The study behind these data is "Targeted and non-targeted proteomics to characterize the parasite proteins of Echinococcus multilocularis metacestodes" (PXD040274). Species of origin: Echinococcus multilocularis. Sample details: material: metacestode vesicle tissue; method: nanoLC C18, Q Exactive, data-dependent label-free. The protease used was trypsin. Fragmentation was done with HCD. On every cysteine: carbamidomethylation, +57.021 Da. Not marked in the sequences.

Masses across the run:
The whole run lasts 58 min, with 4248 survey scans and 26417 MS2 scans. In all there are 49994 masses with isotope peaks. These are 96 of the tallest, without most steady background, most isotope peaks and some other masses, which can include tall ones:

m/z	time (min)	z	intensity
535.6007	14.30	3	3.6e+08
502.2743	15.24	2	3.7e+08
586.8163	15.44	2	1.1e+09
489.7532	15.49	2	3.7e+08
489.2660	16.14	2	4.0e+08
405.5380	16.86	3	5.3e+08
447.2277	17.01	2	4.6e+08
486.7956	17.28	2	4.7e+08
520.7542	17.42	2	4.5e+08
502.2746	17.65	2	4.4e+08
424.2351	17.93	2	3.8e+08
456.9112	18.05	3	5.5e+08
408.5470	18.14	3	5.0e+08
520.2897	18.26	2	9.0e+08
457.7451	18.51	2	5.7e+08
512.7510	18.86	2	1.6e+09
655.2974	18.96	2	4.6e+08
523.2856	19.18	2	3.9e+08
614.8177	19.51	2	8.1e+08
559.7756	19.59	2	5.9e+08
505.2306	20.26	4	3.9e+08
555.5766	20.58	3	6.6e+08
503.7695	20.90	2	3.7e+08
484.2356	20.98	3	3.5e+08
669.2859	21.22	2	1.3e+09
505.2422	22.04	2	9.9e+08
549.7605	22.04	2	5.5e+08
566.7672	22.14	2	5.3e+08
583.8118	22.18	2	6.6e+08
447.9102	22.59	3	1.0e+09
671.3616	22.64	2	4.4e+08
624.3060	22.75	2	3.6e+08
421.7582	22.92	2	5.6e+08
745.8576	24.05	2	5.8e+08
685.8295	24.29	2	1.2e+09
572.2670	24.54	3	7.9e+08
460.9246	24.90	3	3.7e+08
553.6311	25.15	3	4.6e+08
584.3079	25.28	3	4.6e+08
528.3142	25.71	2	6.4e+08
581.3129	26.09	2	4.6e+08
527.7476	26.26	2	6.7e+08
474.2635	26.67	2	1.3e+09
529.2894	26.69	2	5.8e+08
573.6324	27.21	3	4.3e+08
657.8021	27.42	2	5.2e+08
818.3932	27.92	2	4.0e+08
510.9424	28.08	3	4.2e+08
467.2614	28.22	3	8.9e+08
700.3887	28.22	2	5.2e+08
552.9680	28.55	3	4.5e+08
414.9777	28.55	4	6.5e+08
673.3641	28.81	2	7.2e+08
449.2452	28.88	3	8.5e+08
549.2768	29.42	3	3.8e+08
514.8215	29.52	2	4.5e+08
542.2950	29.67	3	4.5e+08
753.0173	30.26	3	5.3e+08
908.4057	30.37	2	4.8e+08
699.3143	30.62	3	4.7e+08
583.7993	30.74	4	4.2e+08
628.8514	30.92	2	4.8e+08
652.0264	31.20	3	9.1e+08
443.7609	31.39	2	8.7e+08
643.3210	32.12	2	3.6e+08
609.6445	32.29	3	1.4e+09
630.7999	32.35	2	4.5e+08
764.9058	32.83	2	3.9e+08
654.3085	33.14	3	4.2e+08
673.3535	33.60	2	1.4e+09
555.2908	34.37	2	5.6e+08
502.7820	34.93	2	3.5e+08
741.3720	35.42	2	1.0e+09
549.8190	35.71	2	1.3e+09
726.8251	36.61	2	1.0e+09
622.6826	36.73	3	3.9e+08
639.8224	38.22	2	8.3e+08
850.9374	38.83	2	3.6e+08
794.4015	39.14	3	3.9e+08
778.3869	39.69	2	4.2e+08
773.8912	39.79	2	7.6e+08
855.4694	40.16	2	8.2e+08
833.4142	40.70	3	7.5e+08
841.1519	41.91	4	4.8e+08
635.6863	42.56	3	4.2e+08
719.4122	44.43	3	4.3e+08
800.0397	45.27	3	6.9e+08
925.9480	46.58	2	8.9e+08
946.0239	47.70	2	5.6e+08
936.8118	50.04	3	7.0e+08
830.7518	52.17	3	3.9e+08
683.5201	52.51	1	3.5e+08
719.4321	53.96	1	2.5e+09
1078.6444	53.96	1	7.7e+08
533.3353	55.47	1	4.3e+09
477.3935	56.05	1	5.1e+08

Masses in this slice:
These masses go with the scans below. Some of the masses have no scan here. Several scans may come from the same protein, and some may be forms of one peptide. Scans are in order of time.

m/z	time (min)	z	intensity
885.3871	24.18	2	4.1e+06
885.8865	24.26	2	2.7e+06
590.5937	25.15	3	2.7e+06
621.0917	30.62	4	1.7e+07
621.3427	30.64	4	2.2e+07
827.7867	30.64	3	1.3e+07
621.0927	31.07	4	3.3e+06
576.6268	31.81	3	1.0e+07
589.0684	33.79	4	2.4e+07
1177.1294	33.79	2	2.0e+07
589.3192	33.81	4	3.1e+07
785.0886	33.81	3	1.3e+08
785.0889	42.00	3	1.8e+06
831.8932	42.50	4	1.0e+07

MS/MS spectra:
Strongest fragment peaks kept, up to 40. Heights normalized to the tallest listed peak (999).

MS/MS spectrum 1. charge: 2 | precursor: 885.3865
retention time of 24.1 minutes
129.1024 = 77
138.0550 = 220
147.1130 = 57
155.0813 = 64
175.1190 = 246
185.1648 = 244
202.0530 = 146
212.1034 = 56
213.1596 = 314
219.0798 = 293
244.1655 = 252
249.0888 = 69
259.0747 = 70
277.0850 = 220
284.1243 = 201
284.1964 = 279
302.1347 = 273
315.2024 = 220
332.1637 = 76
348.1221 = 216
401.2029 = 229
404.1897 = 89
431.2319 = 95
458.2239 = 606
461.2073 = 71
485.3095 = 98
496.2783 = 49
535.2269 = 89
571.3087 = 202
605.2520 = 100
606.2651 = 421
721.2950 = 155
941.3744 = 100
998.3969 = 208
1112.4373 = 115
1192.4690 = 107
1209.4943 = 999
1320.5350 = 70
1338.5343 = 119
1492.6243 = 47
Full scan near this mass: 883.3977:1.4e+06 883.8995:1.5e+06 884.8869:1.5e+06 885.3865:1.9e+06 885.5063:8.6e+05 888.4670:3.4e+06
Likeliest peptide: VLAM[Oxidation]EPNGGYDAMNDR isolated at M+1
Posterior probability: 0.99
Source protein: Heat shock protein 60 (EmuJ_001190900, A0A068XUP7)
Identified fragments: y1 175.1190, a2 185.1648, internal-PN 212.1034, b2 213.1596, internal-AM[Oxidation] 219.0798, internal-M[Oxidation]E-CO 249.0888, internal-M[Oxidation]E-H2O 259.0747, internal-M[Oxidation]E 277.0850, b3 284.1964, internal-LAM[Oxidation] 332.1637, internal-AM[Oxidation]E 348.1221, y3 404.1897, b4 431.2319, internal-LAM[Oxidation]E 461.2073, b5-CH4SO 496.2783, y4 535.2269, y11(2+) 605.2520, y5 606.2651, y6 721.2950, y8 941.3744, y9 998.3969, y10 1112.4373, y11-NH3 1192.4690, y11 1209.4943, y12-H2O 1320.5350, y12 1338.5343

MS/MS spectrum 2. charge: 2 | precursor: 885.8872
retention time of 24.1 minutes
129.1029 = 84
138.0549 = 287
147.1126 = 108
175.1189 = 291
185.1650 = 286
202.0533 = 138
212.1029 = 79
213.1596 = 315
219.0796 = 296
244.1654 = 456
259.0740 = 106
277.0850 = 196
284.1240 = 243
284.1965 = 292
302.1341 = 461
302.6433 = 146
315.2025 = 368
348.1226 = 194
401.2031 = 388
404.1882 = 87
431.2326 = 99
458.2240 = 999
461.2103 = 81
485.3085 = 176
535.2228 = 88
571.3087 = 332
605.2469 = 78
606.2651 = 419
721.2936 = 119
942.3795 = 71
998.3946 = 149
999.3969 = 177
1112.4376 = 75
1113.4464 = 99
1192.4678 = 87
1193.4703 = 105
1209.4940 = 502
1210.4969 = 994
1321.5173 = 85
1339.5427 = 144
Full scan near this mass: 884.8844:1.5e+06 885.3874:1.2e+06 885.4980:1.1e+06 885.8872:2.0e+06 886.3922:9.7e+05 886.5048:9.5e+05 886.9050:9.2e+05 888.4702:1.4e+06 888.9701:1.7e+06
Likeliest peptide: VLAM[Oxidation]EPNGGYDAMNDR isolated at M+2
Posterior probability: 0.99
Source protein: Heat shock protein 60 (EmuJ_001190900, A0A068XUP7)
Identified fragments: y1 175.1189, a2 185.1650, b2 213.1596, b3 284.1965, internal-AM[Oxidation]E 348.1226, y3 404.1882, b4 431.2326, y4 535.2228, y11(2+) 605.2469, y5 606.2651, y6 721.2936, y9 998.3946, y9+i 999.3969, y10 1112.4376, y10+i 1113.4464, y11-NH3 1192.4678, y11-NH3+i 1193.4703, y11 1209.4940, y11+i 1210.4969, y12-NH3 1321.5173

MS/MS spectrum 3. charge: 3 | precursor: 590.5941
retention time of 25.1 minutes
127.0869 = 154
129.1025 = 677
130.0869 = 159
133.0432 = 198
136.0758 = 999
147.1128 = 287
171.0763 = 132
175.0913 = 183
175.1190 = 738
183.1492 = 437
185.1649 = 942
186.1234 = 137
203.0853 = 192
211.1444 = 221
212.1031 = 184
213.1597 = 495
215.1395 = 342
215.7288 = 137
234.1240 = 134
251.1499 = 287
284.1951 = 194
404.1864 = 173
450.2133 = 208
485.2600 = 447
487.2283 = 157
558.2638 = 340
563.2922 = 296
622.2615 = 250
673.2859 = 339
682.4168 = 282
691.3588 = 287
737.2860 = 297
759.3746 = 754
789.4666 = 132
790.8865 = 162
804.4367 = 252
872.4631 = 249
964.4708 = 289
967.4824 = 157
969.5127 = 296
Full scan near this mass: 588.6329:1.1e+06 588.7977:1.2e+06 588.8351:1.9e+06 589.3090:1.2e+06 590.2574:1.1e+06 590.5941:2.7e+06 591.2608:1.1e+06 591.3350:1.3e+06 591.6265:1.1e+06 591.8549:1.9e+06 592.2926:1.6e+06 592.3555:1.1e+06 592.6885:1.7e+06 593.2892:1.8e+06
Likeliest peptide: VLAMEPNGGYDAM[Oxidation]NDR isolated at M+1
Posterior probability: 0.85
Source protein: Heat shock protein 60 (EmuJ_001190900, A0A068XUP7)
Identified fragments: imm Y 136.0758, y1 175.1190, a2 185.1649, b2 213.1597, b3 284.1951, y3 404.1864, y4-CH4SO 487.2283, y5-CH4SO 558.2638, y5 622.2615, y6-CH4SO 673.2859, y6 737.2860

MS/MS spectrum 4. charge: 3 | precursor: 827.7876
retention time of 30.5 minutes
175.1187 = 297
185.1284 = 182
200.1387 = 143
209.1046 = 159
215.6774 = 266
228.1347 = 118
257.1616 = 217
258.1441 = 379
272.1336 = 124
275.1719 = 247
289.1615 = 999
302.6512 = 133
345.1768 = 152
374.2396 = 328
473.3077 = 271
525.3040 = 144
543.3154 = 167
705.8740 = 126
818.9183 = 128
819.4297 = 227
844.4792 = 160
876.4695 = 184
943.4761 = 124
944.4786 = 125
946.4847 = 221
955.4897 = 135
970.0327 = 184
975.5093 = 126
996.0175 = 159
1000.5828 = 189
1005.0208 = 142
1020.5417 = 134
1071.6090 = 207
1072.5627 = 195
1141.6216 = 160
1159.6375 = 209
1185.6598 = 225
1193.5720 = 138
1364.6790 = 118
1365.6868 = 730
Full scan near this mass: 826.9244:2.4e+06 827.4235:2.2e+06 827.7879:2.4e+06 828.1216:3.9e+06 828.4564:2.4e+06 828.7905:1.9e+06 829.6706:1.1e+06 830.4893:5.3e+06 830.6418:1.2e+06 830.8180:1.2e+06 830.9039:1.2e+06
Likeliest peptide: KALETPAYTIAHNAGVNASVVVQK
Posterior probability: 0.99
Source protein: Heat shock protein 60 (EmuJ_001190900, A0A068XUP7)
Identified fragments: internal-AL 185.1284, b2 200.1387, internal-AH 209.1046, internal-VQ 228.1347, y2-H2O 257.1616, y2-NH3 258.1441, y2 275.1719, y3 374.2396, y4 473.3077, b5-H2O 525.3040, b5 543.3154, b13(2+) 705.8740, b16(2+) 819.4297, y8 844.4792, b17(2+) 876.4695, b19-H2O(2+) 946.4847, b19(2+) 955.4897, y19(2+) 970.0327, b9 975.5093, b20-H2O(2+) 996.0175, y10 1000.5828, b20(2+) 1005.0208, y20(2+) 1020.5417, y11 1071.6090, y22(2+) 1141.6216, b11 1159.6375, y12 1185.6598

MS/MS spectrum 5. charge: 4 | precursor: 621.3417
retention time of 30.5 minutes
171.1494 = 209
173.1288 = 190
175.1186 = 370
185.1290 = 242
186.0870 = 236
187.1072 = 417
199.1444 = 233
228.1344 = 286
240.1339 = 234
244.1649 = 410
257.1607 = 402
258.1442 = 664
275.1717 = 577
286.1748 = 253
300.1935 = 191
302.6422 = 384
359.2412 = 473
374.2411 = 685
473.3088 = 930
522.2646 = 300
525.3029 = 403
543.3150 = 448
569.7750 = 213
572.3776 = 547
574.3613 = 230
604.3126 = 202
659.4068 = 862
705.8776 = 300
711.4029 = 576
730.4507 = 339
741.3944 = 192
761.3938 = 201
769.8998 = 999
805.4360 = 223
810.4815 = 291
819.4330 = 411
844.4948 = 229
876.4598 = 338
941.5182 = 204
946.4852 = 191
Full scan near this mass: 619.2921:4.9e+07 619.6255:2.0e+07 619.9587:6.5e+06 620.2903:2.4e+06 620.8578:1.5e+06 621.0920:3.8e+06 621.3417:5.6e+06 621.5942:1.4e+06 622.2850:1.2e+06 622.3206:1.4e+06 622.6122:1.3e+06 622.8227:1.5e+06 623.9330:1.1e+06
Likeliest peptide: KALETPAYTIAHNAGVNASVVVQK isolated at M+1
Posterior probability: 0.99
Source protein: Heat shock protein 60 (EmuJ_001190900, A0A068XUP7)
Identified fragments: internal-VV-CO 171.1494, internal-AL 185.1290, internal-NA 186.0870, internal-SV 187.1072, internal-VV 199.1444, internal-VQ 228.1344, y2-H2O 257.1607, y2-NH3 258.1442, y2 275.1717, internal-TIA 286.1748, y3 374.2411, y4 473.3088, b5-H2O 525.3029, b5 543.3150, y5 572.3776, y6 659.4068, b13(2+) 705.8776, b7 711.4029, y7 730.4507, b14(2+) 741.3944, b15-NH3(2+) 761.3938, b15(2+) 769.8998, b16(2+) 819.4330, y8 844.4948, b17(2+) 876.4598, b19-H2O(2+) 946.4852

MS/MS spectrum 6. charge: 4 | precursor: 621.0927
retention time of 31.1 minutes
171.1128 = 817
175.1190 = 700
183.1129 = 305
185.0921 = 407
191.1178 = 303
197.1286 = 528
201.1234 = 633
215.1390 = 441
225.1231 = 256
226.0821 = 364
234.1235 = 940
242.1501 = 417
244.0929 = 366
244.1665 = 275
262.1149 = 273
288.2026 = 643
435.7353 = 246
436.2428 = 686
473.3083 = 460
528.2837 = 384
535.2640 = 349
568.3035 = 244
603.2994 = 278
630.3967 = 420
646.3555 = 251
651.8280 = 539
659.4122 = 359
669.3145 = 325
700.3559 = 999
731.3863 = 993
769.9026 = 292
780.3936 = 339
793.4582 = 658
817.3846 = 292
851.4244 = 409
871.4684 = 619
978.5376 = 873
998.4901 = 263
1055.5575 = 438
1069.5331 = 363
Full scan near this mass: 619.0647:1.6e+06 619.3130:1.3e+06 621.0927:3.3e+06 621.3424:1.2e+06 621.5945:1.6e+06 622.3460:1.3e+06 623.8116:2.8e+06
Likeliest peptide: KALETPAYTIAHNAGVNASVVVQK
Posterior probability: 0.60
Source protein: Heat shock protein 60 (EmuJ_001190900, A0A068XUP7), if the peptide is right
Identified fragments: b2-NH3 183.1129, y4 473.3083, y6 659.4122, b15(2+) 769.9026

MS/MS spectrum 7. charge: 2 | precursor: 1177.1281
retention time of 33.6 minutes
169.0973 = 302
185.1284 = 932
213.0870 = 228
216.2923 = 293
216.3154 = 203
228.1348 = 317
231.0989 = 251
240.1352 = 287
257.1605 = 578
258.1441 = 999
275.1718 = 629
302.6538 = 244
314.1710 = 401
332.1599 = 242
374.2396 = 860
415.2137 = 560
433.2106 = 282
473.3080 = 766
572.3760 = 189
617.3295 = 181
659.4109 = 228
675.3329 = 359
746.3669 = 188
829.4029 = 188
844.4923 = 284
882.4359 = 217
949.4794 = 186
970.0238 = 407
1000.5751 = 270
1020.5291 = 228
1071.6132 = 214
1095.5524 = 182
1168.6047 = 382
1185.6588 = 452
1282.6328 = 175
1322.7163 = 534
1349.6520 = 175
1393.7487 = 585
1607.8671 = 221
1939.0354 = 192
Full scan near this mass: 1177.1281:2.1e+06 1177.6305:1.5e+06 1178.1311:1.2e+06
Compared with scan 4, the neutral mass is about 128.10 Da lighter. The peaks in common include that scan's y2, y3, y4, y8, y10, y11, y12 and y19(2+). Shifted by that mass: that scan's b5 to 415.2137 (b4 here).
Likeliest peptide: ALETPAYTIAHNAGVNASVVVQK
Posterior probability: 0.99
Source protein: Heat shock protein 60 (EmuJ_001190900, A0A068XUP7)
Identified fragments: internal-PA 169.0973, b2 185.1284, internal-ET-H2O 213.0870, internal-VQ 228.1348, internal-ET 231.0989, y2-H2O 257.1605, y2-NH3 258.1441, y2 275.1718, b3 314.1710, internal-PAY 332.1599, y3 374.2396, b4 415.2137, internal-TPAY 433.2106, y4 473.3080, y5 572.3760, internal-PAYTIA 617.3295, y6 659.4109, b7 746.3669, b8-H2O 829.4029, y8 844.4923, b18-H2O(2+) 882.4359, y19(2+) 970.0238, y10 1000.5751, y11 1071.6132, b22-NH3(2+) 1095.5524, b11 1168.6047, y12 1185.6588, b12 1282.6328, y13 1322.7163, y14 1393.7487, y16 1607.8671, y19 1939.0354

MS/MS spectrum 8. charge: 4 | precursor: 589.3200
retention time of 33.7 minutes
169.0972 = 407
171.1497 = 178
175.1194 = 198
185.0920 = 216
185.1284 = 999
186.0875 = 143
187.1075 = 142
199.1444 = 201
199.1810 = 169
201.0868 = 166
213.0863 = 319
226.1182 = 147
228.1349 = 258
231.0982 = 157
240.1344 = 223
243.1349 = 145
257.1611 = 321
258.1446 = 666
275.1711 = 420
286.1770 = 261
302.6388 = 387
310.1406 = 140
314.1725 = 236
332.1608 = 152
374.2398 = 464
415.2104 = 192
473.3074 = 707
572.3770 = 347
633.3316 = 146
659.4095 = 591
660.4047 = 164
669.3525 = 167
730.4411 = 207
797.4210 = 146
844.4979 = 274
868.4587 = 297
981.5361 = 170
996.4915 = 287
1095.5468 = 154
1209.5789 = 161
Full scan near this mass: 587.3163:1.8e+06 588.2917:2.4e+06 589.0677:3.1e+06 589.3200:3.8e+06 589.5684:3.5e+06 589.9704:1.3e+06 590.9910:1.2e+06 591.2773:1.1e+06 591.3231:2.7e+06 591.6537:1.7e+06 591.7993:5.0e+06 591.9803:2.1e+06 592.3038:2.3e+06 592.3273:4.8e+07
Likeliest peptide: ALETPAYTIAHNAGVNASVVVQK isolated at M+1
Posterior probability: 0.90
Source protein: Heat shock protein 60 (EmuJ_001190900, A0A068XUP7)
Identified fragments: internal-PA 169.0972, internal-VV-CO 171.1497, b2 185.1284, internal-NA 186.0875, internal-SV 187.1075, internal-VV 199.1444, internal-ET-H2O 213.0863, internal-VQ 228.1349, internal-ET 231.0982, internal-LE 243.1349, y2-H2O 257.1611, y2-NH3 258.1446, y2 275.1711, a3 286.1770, b3 314.1725, internal-PAY 332.1608, y3 374.2398, y4 473.3074, y5 572.3770, y6 659.4095, y7 730.4411

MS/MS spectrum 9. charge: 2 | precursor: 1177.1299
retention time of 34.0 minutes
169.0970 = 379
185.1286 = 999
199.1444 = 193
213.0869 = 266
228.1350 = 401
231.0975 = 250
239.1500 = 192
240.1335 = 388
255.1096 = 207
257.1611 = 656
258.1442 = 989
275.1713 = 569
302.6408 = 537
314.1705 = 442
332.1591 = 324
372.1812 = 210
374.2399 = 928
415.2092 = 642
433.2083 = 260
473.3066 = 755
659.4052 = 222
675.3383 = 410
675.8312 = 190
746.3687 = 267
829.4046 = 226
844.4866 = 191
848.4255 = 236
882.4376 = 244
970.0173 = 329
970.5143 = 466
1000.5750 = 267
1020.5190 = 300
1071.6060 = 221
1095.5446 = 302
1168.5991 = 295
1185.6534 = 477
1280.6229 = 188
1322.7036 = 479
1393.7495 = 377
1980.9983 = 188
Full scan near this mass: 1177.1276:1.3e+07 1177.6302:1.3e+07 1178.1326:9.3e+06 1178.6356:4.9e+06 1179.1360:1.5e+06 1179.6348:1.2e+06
Same precursor as scan 7 and at about the same time. The peaks in common include that scan's y6, y8, y10, y11, y12, y13, y14 and y19(2+).
Likeliest peptide: ALETPAYTIAHNAGVNASVVVQK
Posterior probability: 0.99
Source protein: Heat shock protein 60 (EmuJ_001190900, A0A068XUP7)
Identified fragments: internal-PA 169.0970, b2 185.1286, internal-VV 199.1444, internal-ET-H2O 213.0869, internal-VQ 228.1350, internal-ET 231.0975, y2-H2O 257.1611, y2-NH3 258.1442, y2 275.1713, b3 314.1705, internal-PAY 332.1591, y3 374.2399, internal-TPAY 433.2083, y4 473.3066, y6 659.4052, b7 746.3687, b8-H2O 829.4046, y8 844.4866, b18-H2O(2+) 882.4376, y19(2+) 970.0173, y19(2+)+i 970.5143, y10 1000.5750, y11 1071.6060, b11 1168.5991, y12 1185.6534, y13 1322.7036, y14 1393.7495

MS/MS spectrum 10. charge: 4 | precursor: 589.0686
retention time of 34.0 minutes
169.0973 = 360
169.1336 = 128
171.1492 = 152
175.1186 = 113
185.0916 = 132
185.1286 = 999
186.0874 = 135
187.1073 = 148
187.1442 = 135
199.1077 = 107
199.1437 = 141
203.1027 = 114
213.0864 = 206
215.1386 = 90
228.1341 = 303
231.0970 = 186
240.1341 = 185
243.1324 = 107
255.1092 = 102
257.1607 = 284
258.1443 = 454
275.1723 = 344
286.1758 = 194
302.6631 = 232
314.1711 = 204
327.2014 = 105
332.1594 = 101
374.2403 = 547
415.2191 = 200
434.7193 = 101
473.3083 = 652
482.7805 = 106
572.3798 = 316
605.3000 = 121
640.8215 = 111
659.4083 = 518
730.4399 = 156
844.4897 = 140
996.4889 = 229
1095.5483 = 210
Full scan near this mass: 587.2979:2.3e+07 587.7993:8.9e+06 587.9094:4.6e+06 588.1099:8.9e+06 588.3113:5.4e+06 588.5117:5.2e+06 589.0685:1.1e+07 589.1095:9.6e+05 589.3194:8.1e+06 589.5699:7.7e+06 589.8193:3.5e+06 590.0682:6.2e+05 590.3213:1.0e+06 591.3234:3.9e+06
The same neutral mass as scan 9, in a different charge state and at about the same time. Shared peaks include scan 9's b2, b3, y2, y3, y4, y6 and y8.
Likeliest peptide: ALETPAYTIAHNAGVNASVVVQK
Posterior probability: 0.90
Source protein: Heat shock protein 60 (EmuJ_001190900, A0A068XUP7)
Identified fragments: internal-PA 169.0973, internal-VV-CO 171.1492, b2 185.1286, internal-NA 186.0874, internal-SV 187.1073, internal-TI-CO 187.1442, internal-TP 199.1077, internal-VV 199.1437, internal-ET-CO 203.1027, internal-ET-H2O 213.0864, internal-TI 215.1386, internal-VQ 228.1341, internal-ET 231.0970, internal-LE 243.1324, y2-H2O 257.1607, y2-NH3 258.1443, y2 275.1723, a3 286.1758, b3 314.1711, internal-VVQ 327.2014, internal-PAY 332.1594, y3 374.2403, b4 415.2191, y4 473.3083, y5 572.3798, y6 659.4083, y7 730.4399, y8 844.4897

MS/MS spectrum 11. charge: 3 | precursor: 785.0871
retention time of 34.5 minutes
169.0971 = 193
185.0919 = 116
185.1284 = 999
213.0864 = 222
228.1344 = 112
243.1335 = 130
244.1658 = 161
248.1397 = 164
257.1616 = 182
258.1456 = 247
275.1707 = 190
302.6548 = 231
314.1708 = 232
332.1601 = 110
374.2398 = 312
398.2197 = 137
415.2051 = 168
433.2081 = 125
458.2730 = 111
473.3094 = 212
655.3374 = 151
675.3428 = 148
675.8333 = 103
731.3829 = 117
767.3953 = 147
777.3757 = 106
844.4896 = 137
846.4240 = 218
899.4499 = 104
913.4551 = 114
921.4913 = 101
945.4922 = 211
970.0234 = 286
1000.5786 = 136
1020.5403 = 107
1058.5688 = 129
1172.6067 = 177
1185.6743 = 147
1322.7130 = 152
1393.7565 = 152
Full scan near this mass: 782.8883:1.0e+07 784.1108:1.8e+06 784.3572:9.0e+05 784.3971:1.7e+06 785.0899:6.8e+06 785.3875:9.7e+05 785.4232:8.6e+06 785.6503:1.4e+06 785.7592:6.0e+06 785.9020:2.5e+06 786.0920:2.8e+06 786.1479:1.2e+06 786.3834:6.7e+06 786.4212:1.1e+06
Same neutral mass as scan 7, at another charge. Recurring here: that scan's y2, y3, y4, y8, y10, y13, y14 and y19(2+).
Likeliest peptide: ALETPAYTIAHNAGVNASVVVQK
Posterior probability: 0.99
Source protein: Heat shock protein 60 (EmuJ_001190900, A0A068XUP7)
Identified fragments: internal-PA 169.0971, b2 185.1284, internal-VQ 228.1344, internal-LE 243.1335, y2-H2O 257.1616, y2-NH3 258.1456, y2 275.1707, b3 314.1708, internal-PAY 332.1601, y3 374.2398, internal-TPAY 433.2081, y4 473.3094, y8 844.4896, y18(2+) 921.4913, y19(2+) 970.0234, y10 1000.5786, y20(2+) 1020.5403, y13 1322.7130, y14 1393.7565

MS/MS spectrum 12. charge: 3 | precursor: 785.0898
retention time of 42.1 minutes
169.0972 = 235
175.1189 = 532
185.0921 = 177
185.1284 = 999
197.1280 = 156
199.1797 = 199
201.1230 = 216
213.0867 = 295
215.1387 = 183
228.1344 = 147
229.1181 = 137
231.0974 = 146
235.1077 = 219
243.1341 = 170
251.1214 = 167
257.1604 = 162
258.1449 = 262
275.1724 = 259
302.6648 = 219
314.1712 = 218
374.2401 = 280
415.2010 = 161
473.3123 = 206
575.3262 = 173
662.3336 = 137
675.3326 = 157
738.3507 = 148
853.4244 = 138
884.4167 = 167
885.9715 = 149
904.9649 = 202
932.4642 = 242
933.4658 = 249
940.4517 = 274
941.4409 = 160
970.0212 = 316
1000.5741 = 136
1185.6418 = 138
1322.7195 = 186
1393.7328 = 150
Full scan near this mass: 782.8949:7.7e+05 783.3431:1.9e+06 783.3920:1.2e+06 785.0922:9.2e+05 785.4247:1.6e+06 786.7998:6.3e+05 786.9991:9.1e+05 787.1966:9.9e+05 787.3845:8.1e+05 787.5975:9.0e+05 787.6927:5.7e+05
The same neutral mass as scan 10, at another charge, but 8 min later. Recurring here: scan 10's b2, b3, y2, y3 and y4.
Likeliest peptide: ALETPAYTIAHNAGVNASVVVQK
Posterior probability: 0.99
Source protein: Heat shock protein 60 (EmuJ_001190900, A0A068XUP7)
Identified fragments: b2 185.1284, internal-AGV 228.1344, y2-H2O 257.1604, y2-NH3 258.1449, y2 275.1724, b3 314.1712, y3 374.2401, y4 473.3123, y17(2+) 885.9715, b19-NH3(2+) 932.4642, y19(2+) 970.0212, y10 1000.5741, y12 1185.6418, y13 1322.7195, y14 1393.7328

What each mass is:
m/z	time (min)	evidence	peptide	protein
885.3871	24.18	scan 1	VLAM[Oxidation]EPNGGYDAMNDR isolated at M+1	Heat shock protein 60 (A0A068XUP7)
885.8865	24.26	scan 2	VLAM[Oxidation]EPNGGYDAMNDR isolated at M+2	Heat shock protein 60 (A0A068XUP7)
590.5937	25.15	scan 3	VLAMEPNGGYDAM[Oxidation]NDR isolated at M+1	Heat shock protein 60 (A0A068XUP7)
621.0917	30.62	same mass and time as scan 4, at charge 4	KALETPAYTIAHNAGVNASVVVQK	Heat shock protein 60 (A0A068XUP7)
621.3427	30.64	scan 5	KALETPAYTIAHNAGVNASVVVQK isolated at M+1	Heat shock protein 60 (A0A068XUP7)
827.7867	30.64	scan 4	KALETPAYTIAHNAGVNASVVVQK	Heat shock protein 60 (A0A068XUP7)
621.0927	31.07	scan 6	KALETPAYTIAHNAGVNASVVVQK (uncertain)	Heat shock protein 60 (A0A068XUP7), if the peptide is right
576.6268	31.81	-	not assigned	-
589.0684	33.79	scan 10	ALETPAYTIAHNAGVNASVVVQK	Heat shock protein 60 (A0A068XUP7)
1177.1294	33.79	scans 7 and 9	ALETPAYTIAHNAGVNASVVVQK	Heat shock protein 60 (A0A068XUP7)
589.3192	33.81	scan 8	ALETPAYTIAHNAGVNASVVVQK isolated at M+1	Heat shock protein 60 (A0A068XUP7)
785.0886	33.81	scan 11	ALETPAYTIAHNAGVNASVVVQK	Heat shock protein 60 (A0A068XUP7)
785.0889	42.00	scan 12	ALETPAYTIAHNAGVNASVVVQK	Heat shock protein 60 (A0A068XUP7)
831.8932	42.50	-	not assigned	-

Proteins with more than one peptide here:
- Scans 1, 2, 3, 4, 5, 7, 8, 9, 10, 11 and 12: 3 peptides of Heat shock protein 60 (EmuJ_001190900, A0A068XUP7). These scans cover residues 466-505 of its 568 residues. Scan 6 may belong here too.